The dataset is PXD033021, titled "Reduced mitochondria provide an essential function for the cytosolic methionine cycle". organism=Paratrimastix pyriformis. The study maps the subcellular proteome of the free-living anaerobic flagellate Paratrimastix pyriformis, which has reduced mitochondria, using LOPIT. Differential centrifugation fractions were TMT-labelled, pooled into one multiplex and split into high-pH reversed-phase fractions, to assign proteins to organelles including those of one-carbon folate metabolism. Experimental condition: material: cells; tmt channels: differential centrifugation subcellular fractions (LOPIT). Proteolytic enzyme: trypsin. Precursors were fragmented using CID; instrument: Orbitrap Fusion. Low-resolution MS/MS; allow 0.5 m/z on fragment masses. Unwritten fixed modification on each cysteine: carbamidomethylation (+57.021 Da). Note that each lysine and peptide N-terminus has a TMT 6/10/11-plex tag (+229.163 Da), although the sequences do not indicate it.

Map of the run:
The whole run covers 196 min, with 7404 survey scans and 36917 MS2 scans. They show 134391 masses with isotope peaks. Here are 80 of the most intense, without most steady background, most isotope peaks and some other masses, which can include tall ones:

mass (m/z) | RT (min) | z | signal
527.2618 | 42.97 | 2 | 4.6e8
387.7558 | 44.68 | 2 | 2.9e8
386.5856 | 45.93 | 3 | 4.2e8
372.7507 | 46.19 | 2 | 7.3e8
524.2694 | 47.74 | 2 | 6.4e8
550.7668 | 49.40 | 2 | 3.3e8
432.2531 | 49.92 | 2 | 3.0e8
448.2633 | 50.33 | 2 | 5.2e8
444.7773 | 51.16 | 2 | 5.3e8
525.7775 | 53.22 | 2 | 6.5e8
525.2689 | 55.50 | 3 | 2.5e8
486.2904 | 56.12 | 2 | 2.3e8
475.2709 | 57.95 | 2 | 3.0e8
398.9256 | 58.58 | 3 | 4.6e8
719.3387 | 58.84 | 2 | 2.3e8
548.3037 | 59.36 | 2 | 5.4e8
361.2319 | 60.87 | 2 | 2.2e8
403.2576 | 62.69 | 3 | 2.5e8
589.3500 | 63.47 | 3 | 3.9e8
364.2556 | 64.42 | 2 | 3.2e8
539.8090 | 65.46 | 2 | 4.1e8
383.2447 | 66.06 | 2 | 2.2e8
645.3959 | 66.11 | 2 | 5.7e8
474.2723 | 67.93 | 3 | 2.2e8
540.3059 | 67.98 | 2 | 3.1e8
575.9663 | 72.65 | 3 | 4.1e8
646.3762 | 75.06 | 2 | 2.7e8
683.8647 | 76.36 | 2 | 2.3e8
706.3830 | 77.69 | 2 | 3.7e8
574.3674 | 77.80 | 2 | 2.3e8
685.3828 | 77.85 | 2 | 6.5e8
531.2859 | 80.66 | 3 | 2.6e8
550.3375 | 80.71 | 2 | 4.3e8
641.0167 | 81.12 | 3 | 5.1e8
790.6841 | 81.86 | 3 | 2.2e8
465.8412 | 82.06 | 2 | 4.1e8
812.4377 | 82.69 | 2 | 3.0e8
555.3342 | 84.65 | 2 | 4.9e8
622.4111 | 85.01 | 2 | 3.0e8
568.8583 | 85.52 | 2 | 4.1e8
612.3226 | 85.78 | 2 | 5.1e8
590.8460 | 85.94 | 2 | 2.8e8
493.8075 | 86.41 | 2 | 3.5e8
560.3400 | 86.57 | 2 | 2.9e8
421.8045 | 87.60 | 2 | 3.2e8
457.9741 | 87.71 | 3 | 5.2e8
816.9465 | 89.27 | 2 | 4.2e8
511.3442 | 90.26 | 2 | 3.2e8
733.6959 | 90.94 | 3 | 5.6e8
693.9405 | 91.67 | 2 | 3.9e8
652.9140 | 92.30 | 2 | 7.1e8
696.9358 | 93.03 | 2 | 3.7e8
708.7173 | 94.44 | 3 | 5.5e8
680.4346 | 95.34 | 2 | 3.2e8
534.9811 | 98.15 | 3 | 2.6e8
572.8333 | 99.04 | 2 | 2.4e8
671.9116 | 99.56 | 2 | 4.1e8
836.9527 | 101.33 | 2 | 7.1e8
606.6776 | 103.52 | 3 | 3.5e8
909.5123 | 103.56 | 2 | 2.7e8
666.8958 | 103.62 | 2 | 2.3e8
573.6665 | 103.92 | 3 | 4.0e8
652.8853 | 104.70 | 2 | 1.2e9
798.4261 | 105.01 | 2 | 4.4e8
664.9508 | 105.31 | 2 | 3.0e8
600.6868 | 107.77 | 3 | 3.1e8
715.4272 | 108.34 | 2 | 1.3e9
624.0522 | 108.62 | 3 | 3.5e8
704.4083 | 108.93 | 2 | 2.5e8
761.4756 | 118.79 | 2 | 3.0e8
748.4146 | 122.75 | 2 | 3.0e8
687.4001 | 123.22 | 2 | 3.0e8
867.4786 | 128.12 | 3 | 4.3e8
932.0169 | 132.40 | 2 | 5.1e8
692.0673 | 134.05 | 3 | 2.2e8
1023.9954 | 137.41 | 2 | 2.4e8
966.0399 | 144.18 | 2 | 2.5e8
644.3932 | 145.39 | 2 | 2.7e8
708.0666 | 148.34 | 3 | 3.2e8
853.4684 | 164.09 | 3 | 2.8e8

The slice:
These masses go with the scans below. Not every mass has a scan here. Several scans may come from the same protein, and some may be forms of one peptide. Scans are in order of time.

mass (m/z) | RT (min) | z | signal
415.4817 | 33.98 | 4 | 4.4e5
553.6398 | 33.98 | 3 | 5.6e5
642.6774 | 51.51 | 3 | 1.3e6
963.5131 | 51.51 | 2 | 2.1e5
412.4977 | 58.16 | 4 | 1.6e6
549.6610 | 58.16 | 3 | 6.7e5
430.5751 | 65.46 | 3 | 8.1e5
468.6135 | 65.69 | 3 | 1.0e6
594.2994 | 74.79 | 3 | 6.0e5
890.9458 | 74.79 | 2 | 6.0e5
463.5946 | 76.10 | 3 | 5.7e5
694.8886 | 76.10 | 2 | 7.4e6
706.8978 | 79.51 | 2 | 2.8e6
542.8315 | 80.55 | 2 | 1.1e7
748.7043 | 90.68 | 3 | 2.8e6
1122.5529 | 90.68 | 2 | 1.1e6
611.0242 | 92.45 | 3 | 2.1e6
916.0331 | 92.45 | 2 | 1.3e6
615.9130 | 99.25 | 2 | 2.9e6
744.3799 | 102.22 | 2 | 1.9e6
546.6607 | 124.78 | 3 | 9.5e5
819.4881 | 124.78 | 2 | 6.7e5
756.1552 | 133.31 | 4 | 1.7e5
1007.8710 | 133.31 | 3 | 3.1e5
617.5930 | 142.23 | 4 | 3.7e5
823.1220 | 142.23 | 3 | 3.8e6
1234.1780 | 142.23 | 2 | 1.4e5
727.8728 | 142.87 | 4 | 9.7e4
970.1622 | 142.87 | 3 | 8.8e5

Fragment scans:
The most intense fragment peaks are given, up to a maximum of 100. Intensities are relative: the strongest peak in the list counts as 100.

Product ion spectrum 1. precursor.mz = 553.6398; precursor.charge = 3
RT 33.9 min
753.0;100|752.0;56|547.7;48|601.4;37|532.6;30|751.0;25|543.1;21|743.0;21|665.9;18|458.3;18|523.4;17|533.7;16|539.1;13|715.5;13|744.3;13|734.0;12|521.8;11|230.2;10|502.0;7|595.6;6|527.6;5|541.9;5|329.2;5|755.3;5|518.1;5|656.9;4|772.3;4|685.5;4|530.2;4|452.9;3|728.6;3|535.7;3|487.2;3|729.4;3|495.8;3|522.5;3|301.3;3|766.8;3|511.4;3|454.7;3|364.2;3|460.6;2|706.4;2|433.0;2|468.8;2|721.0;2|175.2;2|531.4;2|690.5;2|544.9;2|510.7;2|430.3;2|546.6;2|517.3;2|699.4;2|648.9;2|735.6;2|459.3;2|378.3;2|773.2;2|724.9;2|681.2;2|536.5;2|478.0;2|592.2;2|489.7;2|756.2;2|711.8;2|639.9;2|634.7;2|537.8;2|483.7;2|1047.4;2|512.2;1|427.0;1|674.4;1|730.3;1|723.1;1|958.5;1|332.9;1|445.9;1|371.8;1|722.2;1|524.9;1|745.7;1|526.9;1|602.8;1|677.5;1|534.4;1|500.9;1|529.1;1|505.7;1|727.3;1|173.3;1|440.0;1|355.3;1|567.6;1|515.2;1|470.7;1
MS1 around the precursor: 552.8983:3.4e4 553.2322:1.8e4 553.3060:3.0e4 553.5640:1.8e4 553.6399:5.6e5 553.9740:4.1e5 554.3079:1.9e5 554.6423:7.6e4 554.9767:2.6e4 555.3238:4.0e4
Sequence: VEHCKPSTSR [0.99]
Fragment ions:
175.2  y1
301.3  a1
329.2  b1
430.3  a2
452.9  y6(2+)
458.3  b2
459.3  b2 13C
532.6  y7(2+)
547.7  precursor-18(3+)
595.6  b3
601.4  y8(2+)
648.9  b7(2+)
665.9  y9(2+)
699.4  b8(2+)
734.0  b9-18(2+)
743.0  b9(2+)
755.3  b4
756.2  b4 13C

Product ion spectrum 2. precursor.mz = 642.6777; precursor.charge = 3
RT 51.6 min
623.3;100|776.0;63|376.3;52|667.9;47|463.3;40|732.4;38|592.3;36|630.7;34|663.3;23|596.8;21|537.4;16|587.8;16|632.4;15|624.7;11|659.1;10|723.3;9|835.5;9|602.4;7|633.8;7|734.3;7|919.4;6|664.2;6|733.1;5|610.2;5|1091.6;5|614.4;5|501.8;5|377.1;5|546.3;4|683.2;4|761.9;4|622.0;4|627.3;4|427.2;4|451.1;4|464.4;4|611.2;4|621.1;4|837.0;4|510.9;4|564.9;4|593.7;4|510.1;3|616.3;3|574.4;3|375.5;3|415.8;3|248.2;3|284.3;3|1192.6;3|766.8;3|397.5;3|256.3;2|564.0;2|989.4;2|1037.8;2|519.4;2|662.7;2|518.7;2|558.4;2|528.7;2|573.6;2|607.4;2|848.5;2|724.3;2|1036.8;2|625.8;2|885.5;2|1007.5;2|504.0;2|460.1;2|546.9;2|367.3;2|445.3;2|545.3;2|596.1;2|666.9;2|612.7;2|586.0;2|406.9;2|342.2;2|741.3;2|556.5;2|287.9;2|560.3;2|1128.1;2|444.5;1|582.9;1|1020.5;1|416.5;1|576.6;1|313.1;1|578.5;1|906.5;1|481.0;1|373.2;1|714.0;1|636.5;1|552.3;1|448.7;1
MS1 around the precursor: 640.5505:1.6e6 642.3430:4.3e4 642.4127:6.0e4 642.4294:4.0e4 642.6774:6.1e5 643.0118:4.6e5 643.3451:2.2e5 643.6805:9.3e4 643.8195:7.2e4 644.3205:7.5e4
Sequence: GSQGTSTATATAAESK [0.99]
Fragment ions:
376.3  y1
377.1  y1 13C
463.3  y2
464.4  y2 13C
510.9  b9(2+)
537.4  b10-18(2+)
546.3  b10(2+)
574.4  y3-18
587.8  b11-18(2+)
592.3  y3
596.8  b11(2+)
623.3  b12-18(2+)
632.4  b12(2+) or a5
633.8  y11(2+)
659.1  b13-18(2+)
663.3  y4
664.2  y4 13C
667.9  b13(2+)
723.3  b14-18(2+)
732.4  b14(2+)
776.0  b15(2+)
835.5  y6
848.5  b7
919.4  b8
1007.5  y8
1020.5  b9
1091.6  b10
1192.6  b11

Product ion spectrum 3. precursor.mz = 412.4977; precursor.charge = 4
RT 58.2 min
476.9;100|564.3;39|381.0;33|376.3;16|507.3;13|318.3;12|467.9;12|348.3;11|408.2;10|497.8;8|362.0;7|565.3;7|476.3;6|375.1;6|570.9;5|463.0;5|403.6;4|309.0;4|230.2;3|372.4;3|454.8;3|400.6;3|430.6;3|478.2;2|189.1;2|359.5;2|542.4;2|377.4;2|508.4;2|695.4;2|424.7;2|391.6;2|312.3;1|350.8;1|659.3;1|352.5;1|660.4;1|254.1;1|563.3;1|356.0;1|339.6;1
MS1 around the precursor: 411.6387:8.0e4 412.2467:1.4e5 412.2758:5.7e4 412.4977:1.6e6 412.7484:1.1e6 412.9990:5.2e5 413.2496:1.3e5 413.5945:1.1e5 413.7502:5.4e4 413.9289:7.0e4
Sequence: KIDHMGMK [0.99]
Fragment ions:
318.3  b4(3+)
348.3  y4(2+)
376.3  y1
377.4  y1 13C
381.0  b6(3+)
467.9  b4-18(2+)
476.9  b4(2+)
507.3  y2
508.4  y2 13C
542.4  b5(2+)
564.3  y3
565.3  y3 13C
570.9  b6(2+)
695.4  y4

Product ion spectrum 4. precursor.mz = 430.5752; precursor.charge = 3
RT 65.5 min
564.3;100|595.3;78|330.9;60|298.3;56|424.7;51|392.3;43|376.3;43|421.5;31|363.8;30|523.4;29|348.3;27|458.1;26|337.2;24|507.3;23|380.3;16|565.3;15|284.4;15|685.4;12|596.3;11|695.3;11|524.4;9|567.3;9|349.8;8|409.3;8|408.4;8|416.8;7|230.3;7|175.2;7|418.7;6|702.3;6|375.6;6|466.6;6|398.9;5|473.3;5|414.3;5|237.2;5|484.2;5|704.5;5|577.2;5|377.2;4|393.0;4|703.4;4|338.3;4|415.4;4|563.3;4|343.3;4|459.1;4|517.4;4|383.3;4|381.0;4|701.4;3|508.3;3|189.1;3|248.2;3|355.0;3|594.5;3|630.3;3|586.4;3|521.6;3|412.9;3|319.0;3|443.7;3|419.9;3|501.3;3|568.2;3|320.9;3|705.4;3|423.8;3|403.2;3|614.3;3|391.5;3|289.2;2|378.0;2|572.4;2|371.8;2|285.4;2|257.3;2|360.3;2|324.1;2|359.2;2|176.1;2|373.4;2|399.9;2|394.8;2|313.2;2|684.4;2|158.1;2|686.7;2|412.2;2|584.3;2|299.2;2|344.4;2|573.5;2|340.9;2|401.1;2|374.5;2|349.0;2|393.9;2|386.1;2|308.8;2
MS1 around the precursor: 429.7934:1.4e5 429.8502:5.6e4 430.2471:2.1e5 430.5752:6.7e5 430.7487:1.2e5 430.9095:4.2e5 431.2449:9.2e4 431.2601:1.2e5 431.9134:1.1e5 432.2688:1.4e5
Compared with scan 3, this peptide measures about 357.26 Da lighter. The peaks in common include scan 3's y1, y2, y3, y4 and y4(2+). Shifted by that mass, divided by the ion's charge: that scan's b4(2+) to 298.3 (b3(2+) here), b5(2+) to 363.8 (b4(2+) here), b6(2+) to 392.3 (b5(2+) here).
Sequence: IDHMGMK [0.99]
Fragment ions:
298.3  b3(2+)
343.3  b1
348.3  y4(2+)
363.8  b4(2+)
376.3  y1
377.2  y1 13C
392.3  b5(2+)
424.7  precursor-18(3+)
458.1  b2 or b6(2+)
507.3  y2
508.3  y2 13C
564.3  y3
565.3  y3 13C
567.3  a3
595.3  b3
596.3  b3 13C
695.3  y4

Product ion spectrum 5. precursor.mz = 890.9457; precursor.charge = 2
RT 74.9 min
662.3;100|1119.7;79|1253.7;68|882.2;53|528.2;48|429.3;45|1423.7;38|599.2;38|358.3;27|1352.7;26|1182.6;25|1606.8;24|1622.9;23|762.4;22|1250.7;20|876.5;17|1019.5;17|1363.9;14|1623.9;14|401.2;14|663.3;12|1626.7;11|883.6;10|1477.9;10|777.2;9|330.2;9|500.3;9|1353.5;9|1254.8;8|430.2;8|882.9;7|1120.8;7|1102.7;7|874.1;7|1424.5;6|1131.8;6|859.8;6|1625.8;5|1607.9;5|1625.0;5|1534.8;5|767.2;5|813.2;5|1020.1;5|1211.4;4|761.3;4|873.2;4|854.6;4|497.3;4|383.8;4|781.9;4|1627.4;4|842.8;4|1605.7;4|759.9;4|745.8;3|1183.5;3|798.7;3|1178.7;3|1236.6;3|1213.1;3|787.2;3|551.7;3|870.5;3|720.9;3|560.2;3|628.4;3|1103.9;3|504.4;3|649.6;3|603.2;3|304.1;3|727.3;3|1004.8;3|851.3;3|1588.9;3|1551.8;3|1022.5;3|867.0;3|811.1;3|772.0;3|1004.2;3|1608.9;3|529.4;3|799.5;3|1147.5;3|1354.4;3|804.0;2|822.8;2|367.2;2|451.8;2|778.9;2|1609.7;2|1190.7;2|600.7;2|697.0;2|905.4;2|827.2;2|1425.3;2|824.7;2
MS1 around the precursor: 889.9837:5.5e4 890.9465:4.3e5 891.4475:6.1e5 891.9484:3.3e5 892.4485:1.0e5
Sequence: QAVAYNQDMINER [0.99]
Fragment ions:
304.1  y2
330.2  a1
358.3  b1
401.2  a2 or y3-17
429.3  b2
430.2  b2 13C
500.3  a3
528.2  b3
529.4  b3 13C
599.2  b4
662.3  y5
663.3  y5 13C
762.4  b5
777.2  y6
876.5  b6
882.2  precursor-18(2+)
905.4  y7
1019.5  y8
1102.7  b8-17
1103.9  b8-17 13C
1119.7  b8
1120.8  b8 13C
1182.6  y9
1183.5  y9 13C
1236.6  y10-17
1250.7  b9
1253.7  y10
1254.8  y10 13C
1352.7  y11
1363.9  b10
1423.7  y12
1424.5  y12 13C
1477.9  b11
1588.9  b12-18
1606.8  b12
1607.9  b12 13C

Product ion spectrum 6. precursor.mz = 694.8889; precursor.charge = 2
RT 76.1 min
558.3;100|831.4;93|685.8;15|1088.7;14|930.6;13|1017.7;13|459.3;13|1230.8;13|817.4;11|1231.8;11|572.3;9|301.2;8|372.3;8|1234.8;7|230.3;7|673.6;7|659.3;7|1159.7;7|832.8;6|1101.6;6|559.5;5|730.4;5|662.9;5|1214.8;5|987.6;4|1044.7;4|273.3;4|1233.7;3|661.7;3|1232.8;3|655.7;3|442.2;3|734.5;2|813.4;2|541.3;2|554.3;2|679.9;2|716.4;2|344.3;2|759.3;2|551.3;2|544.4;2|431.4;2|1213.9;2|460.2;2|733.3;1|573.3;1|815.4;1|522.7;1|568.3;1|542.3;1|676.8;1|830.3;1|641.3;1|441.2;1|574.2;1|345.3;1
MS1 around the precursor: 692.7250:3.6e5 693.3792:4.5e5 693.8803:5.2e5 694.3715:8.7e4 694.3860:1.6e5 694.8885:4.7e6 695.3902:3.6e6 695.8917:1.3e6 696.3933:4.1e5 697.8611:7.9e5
Sequence: AASLSGDVGGGLR [0.99]
Fragment ions:
273.3  a1
301.2  b1
372.3  b2
459.3  y5 or b3
541.3  y6-17
554.3  b4-18
558.3  y6
559.5  y6 13C
572.3  b4
573.3  b4 13C
659.3  b5
685.8  precursor-18(2+)
716.4  b6
730.4  y8
813.4  b7-18
817.4  y9
831.4  b7
930.6  y10 or b8
987.6  b9
1017.7  y11
1044.7  b10
1088.7  y12
1101.6  b11
1214.8  b12

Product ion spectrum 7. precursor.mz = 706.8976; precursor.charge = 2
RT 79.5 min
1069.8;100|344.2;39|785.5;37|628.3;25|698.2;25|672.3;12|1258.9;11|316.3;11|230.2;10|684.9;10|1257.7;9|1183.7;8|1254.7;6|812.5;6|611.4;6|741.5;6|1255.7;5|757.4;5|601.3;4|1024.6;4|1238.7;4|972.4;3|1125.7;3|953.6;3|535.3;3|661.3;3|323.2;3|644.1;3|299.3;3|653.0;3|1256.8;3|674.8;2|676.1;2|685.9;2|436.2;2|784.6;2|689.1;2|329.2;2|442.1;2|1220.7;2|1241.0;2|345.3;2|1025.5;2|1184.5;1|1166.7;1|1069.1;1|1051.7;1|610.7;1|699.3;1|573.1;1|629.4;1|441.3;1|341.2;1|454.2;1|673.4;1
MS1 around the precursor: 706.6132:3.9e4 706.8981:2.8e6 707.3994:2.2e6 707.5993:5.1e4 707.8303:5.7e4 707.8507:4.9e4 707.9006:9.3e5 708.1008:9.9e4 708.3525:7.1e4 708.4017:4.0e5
Sequence: NPCAIPAATLR [0.99]
Fragment ions:
316.3  a1
344.2  b1
441.3  b2
535.3  y10(2+)
601.3  b3
611.4  y6-17
628.3  y6
629.4  y6 13C
672.3  b4
673.4  b4 13C
698.2  precursor-18(2+)
741.5  y7
757.4  a5
785.5  b5
812.5  y8
953.6  b7
1024.6  b8
1025.5  b8 13C
1069.8  y10
1125.7  b9
1220.7  b10-18
1238.7  b10

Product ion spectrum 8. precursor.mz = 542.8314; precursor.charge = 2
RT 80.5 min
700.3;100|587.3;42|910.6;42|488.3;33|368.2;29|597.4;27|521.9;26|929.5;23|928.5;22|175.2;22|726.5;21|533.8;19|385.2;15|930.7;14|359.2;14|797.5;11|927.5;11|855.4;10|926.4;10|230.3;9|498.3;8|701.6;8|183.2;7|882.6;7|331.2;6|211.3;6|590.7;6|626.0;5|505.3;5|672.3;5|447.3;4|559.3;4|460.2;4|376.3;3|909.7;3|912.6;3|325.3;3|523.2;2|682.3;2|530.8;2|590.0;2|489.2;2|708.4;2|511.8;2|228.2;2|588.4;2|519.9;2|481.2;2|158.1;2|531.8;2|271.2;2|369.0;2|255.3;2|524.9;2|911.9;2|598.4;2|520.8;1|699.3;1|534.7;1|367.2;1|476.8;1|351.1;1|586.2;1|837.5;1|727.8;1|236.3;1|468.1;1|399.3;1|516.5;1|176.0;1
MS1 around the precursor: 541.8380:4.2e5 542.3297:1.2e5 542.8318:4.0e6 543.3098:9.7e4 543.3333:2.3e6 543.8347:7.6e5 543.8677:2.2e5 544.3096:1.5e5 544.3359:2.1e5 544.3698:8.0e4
Sequence: EEVIPIR [0.99]
Fragment ions:
158.1  y1-17
175.2  y1
331.2  a1
359.2  b1
368.2  y3-17
369.0  y3-17 13C
385.2  y3
460.2  a2
488.3  b2
489.2  b2 13C
498.3  y4
533.8  precursor-18(2+)
559.3  a3
587.3  b3
588.4  b3 13C
597.4  y5
598.4  y5 13C
700.3  b4
708.4  y6-18
726.5  y6
797.5  b5
882.6  a6
910.6  b6

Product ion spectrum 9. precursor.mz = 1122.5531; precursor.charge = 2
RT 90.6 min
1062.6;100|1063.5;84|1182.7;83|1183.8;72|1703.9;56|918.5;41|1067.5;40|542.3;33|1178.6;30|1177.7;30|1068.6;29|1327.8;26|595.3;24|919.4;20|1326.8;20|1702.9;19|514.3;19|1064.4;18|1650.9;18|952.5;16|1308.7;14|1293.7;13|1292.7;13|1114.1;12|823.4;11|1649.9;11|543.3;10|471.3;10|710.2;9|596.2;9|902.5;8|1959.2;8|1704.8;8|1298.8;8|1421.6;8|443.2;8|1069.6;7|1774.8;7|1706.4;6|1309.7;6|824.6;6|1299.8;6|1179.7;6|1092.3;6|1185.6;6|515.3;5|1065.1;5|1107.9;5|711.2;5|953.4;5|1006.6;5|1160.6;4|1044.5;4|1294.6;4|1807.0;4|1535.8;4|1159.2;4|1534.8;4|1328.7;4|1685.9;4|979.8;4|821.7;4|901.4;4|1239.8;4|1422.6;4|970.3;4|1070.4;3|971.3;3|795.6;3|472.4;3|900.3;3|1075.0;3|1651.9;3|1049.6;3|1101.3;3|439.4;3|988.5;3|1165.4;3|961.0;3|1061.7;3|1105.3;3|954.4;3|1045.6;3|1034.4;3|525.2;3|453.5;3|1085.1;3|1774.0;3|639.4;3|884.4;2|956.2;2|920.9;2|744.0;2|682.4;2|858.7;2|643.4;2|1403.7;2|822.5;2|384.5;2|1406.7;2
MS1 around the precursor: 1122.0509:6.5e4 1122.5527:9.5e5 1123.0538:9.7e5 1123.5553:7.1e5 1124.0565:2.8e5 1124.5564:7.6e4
Sequence: GPSAPALEDDGSPPEGVYTR [0.99]
Fragment ions:
384.5  b2
439.4  y3
443.2  a3
453.5  b3-18
471.3  b3
472.4  b3 13C
514.3  a4
542.3  b4
543.3  b4 13C
595.3  y5
596.2  y5 13C
639.4  b5
682.4  a6
710.2  b6
711.2  b6 13C
795.6  a7
823.4  b7
824.6  b7 13C
901.4  y8-17
918.5  y8
919.4  y8 13C
952.5  b8
953.4  b8 13C
988.5  y9-17
1044.5  y10-18
1049.6  b9-18
1062.6  y10
1063.5  y10 13C
1067.5  b9
1068.6  b9 13C
1160.6  y11-17
1177.7  y11
1182.7  b10
1183.8  b10 13C
1239.8  b11
1292.7  y12
1308.7  b12-18
1309.7  b12-18 13C
1326.8  b12
1403.7  y13-18
1421.6  y13
1422.6  y13 13C
1534.8  y14
1535.8  y14 13C
1649.9  b15
1685.9  y16-17
1702.9  y16
1774.0  y17

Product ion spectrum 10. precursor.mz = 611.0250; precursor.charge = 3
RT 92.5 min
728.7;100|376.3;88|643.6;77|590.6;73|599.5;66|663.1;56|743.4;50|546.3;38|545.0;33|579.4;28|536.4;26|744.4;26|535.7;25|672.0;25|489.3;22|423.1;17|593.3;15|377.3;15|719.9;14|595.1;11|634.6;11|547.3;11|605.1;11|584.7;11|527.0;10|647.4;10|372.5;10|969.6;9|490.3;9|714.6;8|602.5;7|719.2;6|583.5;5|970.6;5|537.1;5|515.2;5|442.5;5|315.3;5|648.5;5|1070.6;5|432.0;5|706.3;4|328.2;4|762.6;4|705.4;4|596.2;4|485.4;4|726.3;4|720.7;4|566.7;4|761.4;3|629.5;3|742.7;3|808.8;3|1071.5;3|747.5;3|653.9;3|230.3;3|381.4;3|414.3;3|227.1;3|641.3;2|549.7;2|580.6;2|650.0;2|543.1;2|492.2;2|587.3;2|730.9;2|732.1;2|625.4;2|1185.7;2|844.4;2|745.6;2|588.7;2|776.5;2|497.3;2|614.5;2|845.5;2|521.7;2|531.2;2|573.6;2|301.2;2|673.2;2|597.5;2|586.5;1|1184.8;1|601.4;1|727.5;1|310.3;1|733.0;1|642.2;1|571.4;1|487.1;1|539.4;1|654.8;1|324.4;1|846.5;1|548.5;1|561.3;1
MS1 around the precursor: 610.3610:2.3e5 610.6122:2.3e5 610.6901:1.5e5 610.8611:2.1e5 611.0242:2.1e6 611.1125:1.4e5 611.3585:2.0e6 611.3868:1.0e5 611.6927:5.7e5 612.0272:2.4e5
Sequence: ALTVEPETNTGIK [0.99]
Fragment ions:
376.3  y1
377.3  y1 13C
414.3  b2
423.1  y6-18(2+) or y6-17(2+)
432.0  y6(2+)
485.4  b7(2+)
489.3  y2
490.3  y2 13C
527.0  b8-18(2+)
535.7  b8(2+) or y8-18(2+)
545.0  y8(2+)
546.3  y3
547.3  y3 13C
593.3  b9(2+)
605.1  precursor-18(3+)
629.5  y4-18
634.6  b10-18(2+)
643.6  b10(2+)
647.4  y4
648.5  y4 13C
663.1  b11-18(2+)
672.0  b11(2+)
719.9  b12-18(2+) or b12-17(2+)
728.7  b12(2+)
743.4  b5
744.4  b5 13C
761.4  y5
969.6  b7
970.6  b7 13C

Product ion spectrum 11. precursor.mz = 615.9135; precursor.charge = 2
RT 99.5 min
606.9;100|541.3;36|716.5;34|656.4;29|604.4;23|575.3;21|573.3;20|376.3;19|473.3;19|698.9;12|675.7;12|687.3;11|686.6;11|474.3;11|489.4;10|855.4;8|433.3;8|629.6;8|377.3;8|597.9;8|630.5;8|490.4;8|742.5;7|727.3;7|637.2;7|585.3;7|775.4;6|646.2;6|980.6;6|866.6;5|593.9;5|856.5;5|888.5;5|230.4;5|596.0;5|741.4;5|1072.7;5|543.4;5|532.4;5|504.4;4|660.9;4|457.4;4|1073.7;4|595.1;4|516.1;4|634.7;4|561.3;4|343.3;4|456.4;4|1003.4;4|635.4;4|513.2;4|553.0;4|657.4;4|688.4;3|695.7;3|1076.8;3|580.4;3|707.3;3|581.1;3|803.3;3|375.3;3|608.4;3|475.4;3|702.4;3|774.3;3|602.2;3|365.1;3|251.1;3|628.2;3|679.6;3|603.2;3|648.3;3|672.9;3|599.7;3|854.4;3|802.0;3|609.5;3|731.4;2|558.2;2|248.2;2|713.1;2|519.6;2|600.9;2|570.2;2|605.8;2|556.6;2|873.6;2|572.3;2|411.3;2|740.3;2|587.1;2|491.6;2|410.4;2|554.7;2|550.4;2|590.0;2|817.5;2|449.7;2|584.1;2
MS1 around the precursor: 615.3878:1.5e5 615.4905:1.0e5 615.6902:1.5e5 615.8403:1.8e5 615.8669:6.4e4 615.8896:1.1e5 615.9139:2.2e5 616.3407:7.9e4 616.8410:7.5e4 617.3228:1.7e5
Sequence: LISLAQK [0.98]
Fragment ions:
376.3  y1
504.4  y2
575.3  y3
606.9  precursor-18(2+)
656.4  b4
657.4  b4 13C
727.3  b5
775.4  y5
855.4  b6
856.5  b6 13C
888.5  y6

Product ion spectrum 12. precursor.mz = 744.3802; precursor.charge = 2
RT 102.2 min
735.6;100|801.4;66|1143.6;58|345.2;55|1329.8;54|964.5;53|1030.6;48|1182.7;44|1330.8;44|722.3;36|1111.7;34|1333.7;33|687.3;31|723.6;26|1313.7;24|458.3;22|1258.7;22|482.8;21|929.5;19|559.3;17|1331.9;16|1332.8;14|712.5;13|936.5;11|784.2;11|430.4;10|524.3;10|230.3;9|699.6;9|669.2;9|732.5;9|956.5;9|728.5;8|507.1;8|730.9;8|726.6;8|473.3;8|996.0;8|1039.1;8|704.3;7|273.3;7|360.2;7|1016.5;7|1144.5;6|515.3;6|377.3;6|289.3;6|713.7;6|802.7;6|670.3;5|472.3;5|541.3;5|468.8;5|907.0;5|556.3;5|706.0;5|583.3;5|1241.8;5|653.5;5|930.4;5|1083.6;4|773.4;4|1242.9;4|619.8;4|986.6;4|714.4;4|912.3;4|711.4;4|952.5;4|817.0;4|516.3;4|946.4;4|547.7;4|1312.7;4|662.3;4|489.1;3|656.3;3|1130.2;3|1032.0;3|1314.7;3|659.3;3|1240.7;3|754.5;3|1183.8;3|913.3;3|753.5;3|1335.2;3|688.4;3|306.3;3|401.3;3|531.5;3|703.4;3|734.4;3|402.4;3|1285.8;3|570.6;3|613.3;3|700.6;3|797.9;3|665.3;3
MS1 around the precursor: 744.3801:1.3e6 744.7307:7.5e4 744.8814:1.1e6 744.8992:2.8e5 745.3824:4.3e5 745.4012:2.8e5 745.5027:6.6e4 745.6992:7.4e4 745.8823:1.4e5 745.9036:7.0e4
Sequence: DLTQNYFAMR [0.99]
Fragment ions:
289.3  y2-17
306.3  y2
345.2  b1
360.2  y3-17
377.3  y3
430.4  a2
458.3  b2
524.3  y4
531.5  a3
541.3  b3-18
559.3  b3
687.3  y5
688.4  y5 13C
735.6  precursor-18(2+)
801.4  y6
929.5  y7
930.4  y7 13C
936.5  a6
964.5  b6
1030.6  y8
1083.6  a7
1111.7  b7
1143.6  y9
1144.5  y9 13C
1182.7  b8
1183.8  b8 13C
1313.7  b9
1314.7  b9 13C

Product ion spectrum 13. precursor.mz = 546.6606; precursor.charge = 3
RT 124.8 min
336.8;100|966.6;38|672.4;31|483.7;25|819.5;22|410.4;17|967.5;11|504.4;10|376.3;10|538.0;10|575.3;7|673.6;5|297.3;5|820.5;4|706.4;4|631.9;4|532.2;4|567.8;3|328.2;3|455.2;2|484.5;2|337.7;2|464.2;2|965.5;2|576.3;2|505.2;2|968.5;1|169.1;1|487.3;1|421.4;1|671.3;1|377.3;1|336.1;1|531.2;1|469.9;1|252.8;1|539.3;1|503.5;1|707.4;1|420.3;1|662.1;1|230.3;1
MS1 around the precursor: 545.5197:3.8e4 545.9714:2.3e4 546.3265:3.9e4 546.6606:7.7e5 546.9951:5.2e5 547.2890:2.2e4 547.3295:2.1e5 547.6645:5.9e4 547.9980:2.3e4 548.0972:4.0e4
Sequence: AYLELFPAQK [0.99]
Fragment ions:
336.8  y4(2+)
376.3  y1
377.3  y1 13C
410.4  y5(2+) or b5(2+)
464.2  b2
483.7  b6(2+)
504.4  y2
505.2  y2 13C
532.2  b7(2+)
567.8  b8(2+)
575.3  y3
576.3  y3 13C
631.9  b9(2+)
672.4  y4
706.4  b4
707.4  b4 13C
819.5  y5 or b5
966.6  b6
967.5  b6 13C

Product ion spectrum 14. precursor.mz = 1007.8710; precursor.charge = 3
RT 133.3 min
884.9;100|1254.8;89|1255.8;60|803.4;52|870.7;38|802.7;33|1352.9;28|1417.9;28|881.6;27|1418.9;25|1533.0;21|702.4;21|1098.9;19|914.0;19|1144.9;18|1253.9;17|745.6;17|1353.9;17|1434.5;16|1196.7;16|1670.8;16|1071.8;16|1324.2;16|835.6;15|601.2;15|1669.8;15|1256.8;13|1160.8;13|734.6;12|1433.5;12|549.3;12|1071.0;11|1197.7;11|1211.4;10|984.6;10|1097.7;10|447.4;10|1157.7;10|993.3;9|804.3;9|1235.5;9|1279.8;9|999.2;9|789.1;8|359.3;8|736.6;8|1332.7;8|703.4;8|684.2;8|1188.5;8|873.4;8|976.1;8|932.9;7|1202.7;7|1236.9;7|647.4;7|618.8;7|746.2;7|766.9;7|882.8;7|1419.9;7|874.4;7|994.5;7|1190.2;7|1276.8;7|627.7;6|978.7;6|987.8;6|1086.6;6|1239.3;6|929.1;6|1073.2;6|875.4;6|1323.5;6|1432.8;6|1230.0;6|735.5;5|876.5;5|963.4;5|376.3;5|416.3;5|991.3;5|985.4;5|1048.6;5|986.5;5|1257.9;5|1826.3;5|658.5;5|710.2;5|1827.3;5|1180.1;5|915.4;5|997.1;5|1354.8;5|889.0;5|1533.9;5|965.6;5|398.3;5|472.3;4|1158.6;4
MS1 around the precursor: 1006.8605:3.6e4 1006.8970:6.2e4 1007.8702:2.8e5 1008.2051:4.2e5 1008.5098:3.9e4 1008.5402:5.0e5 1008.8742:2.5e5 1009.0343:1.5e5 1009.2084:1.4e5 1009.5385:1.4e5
Sequence: EIETPGQLVGVHDYPFEFSTVAK [0.99]
Fragment ions:
359.3  b1
376.3  y1
447.4  y2
472.3  b2
601.2  b3
647.4  y4
702.4  b4
703.4  b4 13C
734.6  y5
735.5  y5 13C
736.6  b12-18(2+)
745.6  b12(2+)
766.9  y11(2+)
802.7  b13(2+)
835.6  y12(2+)
881.6  y6
884.9  b14(2+) or y13(2+)
963.4  y15(2+)
984.6  b7
985.4  b7 13C
1071.0  b17(2+)
1097.7  b8
1144.9  b18(2+)
1157.7  y8
1158.6  y8 13C
1160.8  y19(2+)
1196.7  b9
1197.7  b9 13C
1211.4  y20(2+)
1253.9  b10
1254.8  y9
1255.8  y9 13C
1352.9  b11
1353.9  b11 13C
1417.9  y10
1418.9  y10 13C
1533.0  y11
1533.9  y11 13C
1669.8  y12
1670.8  y12 13C

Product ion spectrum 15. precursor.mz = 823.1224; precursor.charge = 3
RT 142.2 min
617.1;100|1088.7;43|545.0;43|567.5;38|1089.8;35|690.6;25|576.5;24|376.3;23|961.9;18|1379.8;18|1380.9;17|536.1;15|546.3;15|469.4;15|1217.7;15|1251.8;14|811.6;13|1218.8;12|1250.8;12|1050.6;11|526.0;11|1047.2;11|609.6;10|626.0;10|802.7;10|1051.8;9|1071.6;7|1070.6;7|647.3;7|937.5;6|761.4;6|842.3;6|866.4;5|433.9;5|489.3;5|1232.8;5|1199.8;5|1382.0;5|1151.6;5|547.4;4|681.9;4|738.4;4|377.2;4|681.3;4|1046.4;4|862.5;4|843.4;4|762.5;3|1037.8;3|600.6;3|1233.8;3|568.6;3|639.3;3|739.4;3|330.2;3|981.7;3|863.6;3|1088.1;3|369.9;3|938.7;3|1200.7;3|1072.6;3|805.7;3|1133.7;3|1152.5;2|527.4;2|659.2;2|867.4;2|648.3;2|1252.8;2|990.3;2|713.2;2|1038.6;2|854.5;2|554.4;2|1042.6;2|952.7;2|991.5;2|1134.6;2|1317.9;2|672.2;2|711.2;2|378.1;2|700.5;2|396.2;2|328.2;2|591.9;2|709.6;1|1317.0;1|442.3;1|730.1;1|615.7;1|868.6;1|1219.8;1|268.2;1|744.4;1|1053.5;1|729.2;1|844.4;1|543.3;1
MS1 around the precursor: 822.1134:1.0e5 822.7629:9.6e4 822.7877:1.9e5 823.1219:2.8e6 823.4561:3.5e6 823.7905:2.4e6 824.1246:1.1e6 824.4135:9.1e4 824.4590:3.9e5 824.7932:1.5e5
Compared with scan 10, the neutral mass is about 636.29 Da heavier. Shared peaks include that scan's y1, y2, y3 and y8(2+). Shifted by that mass, divided by the ion's charge: scan 10's b2 to 1050.6 (b7 here), b5 to 1379.8 (b10 here), b10(2+) to 961.9 (b15(2+) here).
Sequence: DFFVQALTVEPETNTGIK [0.99]
Fragment ions:
376.3  y1
377.2  y1 13C
469.4  b6(2+)
489.3  y2
526.0  b7(2+)
545.0  y8(2+)
546.3  y3
547.4  y3 13C
576.5  b8(2+)
609.6  y9(2+)
617.1  b9-18(2+)
626.0  b9(2+)
639.3  b3
690.6  b10(2+)
738.4  b4
862.5  y6
866.4  b5
867.4  b5 13C
937.5  b6
961.9  b15(2+)
1050.6  b7
1070.6  y8-18
1071.6  y8-17
1072.6  y8-17 13C
1088.7  y8
1089.8  y8 13C
1133.7  b8-18
1134.6  b8-18 13C
1151.6  b8
1152.5  b8 13C
1217.7  y9
1218.8  y9 13C
1250.8  b9
1379.8  b10
1380.9  b10 13C

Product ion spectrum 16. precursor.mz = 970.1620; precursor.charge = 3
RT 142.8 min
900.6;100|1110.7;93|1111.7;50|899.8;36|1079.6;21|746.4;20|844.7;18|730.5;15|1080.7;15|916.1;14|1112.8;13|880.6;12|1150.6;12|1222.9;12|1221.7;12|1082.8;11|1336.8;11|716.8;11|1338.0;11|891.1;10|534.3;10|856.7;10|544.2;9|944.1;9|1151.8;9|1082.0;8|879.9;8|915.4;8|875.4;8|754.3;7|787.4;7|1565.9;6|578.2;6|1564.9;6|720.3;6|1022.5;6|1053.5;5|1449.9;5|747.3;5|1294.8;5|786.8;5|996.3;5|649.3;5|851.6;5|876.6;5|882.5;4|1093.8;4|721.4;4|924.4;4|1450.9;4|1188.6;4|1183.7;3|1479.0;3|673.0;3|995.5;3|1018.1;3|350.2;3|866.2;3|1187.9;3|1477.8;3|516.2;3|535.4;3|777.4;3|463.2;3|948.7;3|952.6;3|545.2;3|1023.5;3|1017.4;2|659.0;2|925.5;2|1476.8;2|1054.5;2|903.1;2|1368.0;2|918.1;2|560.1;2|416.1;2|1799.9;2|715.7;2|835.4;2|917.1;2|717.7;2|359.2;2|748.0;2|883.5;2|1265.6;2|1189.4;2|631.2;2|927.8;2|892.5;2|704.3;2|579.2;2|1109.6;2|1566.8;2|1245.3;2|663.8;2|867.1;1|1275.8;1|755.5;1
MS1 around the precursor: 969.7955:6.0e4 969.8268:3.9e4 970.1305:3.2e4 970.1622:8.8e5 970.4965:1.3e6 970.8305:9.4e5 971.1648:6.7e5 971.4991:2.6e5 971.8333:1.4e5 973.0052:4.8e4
Sequence: EGQPIQLDPHDIDAAGFEPDLVFR [0.99]
Fragment ions:
416.1  b2
534.3  y4
535.4  y4 13C
544.2  b3
545.2  b3 13C
649.3  y5
673.0  b10(2+)
730.5  b11(2+)
746.4  y6
747.3  y6 13C
754.3  b5
844.7  b13(2+)
851.6  y15(2+)
875.4  y7
879.9  b14(2+)
882.5  b6
883.5  b6 13C
891.1  y16-18(2+)
899.8  y16(2+)
915.4  b15(2+)
944.1  b16(2+)
995.5  b7
1022.5  y8
1023.5  y8 13C
1079.6  y9
1080.7  y9 13C
1082.0  b18(2+)
1110.7  b8
1111.7  b8 13C
1150.6  y10
1221.7  y11
1336.8  y12
1449.9  y13
1450.9  y13 13C
1564.9  y14
1565.9  y14 13C

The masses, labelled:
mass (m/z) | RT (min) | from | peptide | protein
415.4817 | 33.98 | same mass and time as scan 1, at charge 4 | VEHCKPSTSR | Large subunit ribosomal protein L21e (A0ABQ8ULE5)
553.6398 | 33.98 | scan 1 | VEHCKPSTSR | Large subunit ribosomal protein L21e (A0ABQ8ULE5)
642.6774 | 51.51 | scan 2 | GSQGTSTATATAAESK | Syntaxin 16 (A0ABQ8UCJ2)
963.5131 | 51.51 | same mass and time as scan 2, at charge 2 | GSQGTSTATATAAESK | Syntaxin 16 (A0ABQ8UCJ2)
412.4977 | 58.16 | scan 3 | KIDHMGMK | Vacuolar protein sorting 26 (Vps26) (A0ABQ8U997)
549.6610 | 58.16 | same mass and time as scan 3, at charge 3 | KIDHMGMK | Vacuolar protein sorting 26 (Vps26) (A0ABQ8U997)
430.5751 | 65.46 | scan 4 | IDHMGMK | Vacuolar protein sorting 26 (Vps26) (A0ABQ8U997)
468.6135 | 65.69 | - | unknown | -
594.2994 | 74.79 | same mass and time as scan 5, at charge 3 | QAVAYNQDMINER | Syntaxin 16 (A0ABQ8UCJ2)
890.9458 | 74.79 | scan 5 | QAVAYNQDMINER | Syntaxin 16 (A0ABQ8UCJ2)
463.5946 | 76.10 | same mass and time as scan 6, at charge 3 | AASLSGDVGGGLR | Syntaxin 16 (A0ABQ8UCJ2)
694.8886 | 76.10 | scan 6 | AASLSGDVGGGLR | Syntaxin 16 (A0ABQ8UCJ2)
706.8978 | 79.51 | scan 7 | NPCAIPAATLR | Syntaxin 16 (A0ABQ8UCJ2)
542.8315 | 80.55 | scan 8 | EEVIPIR | Vacuolar protein sorting 26 (Vps26) (A0ABQ8U997)
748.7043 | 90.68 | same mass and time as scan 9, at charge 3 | GPSAPALEDDGSPPEGVYTR | Syntaxin 16 (A0ABQ8UCJ2)
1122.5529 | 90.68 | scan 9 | GPSAPALEDDGSPPEGVYTR | Syntaxin 16 (A0ABQ8UCJ2)
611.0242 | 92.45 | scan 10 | ALTVEPETNTGIK | Vacuolar protein sorting 26 (Vps26) (A0ABQ8U997)
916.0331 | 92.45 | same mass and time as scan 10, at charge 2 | ALTVEPETNTGIK | Vacuolar protein sorting 26 (Vps26) (A0ABQ8U997)
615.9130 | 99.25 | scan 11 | LISLAQK | Syntaxin 16 (A0ABQ8UCJ2)
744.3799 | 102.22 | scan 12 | DLTQNYFAMR | Syntaxin 16 (A0ABQ8UCJ2)
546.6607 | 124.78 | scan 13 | AYLELFPAQK | Vps51 (A0ABQ8UI03)
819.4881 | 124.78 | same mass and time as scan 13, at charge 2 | AYLELFPAQK | Vps51 (A0ABQ8UI03)
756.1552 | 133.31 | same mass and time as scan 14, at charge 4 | EIETPGQLVGVHDYPFEFSTVAK | Vacuolar protein sorting 26 (Vps26) (A0ABQ8U997)
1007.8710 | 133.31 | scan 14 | EIETPGQLVGVHDYPFEFSTVAK | Vacuolar protein sorting 26 (Vps26) (A0ABQ8U997)
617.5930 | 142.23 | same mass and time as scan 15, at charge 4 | DFFVQALTVEPETNTGIK | Vacuolar protein sorting 26 (Vps26) (A0ABQ8U997)
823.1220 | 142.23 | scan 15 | DFFVQALTVEPETNTGIK | Vacuolar protein sorting 26 (Vps26) (A0ABQ8U997)
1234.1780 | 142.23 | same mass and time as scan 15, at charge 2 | DFFVQALTVEPETNTGIK | Vacuolar protein sorting 26 (Vps26) (A0ABQ8U997)
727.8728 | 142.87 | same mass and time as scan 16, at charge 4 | EGQPIQLDPHDIDAAGFEPDLVFR | Vps51 (A0ABQ8UI03)
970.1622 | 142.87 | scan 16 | EGQPIQLDPHDIDAAGFEPDLVFR | Vps51 (A0ABQ8UI03)

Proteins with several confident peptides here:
- Scans 2, 5, 6, 7, 9, 11 and 12: 7 peptides of Syntaxin 16 (PAPYR_8240, A0ABQ8UCJ2). These scans cover residues 125-140, 256-266, 297-306, 404-410, 464-476, 479-498 and 506-518 of its 611 residues.
- Scans 3, 4, 8, 10, 14 and 15: 6 peptides of Vacuolar protein sorting 26 (Vps26) (PAPYR_9105, A0ABQ8U997). These scans cover residues 63-70, 95-117, 150-167 and 245-251 of its 301 residues.
- Scans 13 and 16: 2 peptides of Vps51 (PAPYR_5388, A0ABQ8UI03). These scans cover residues 24-47 and 383-392 of its 1069 residues.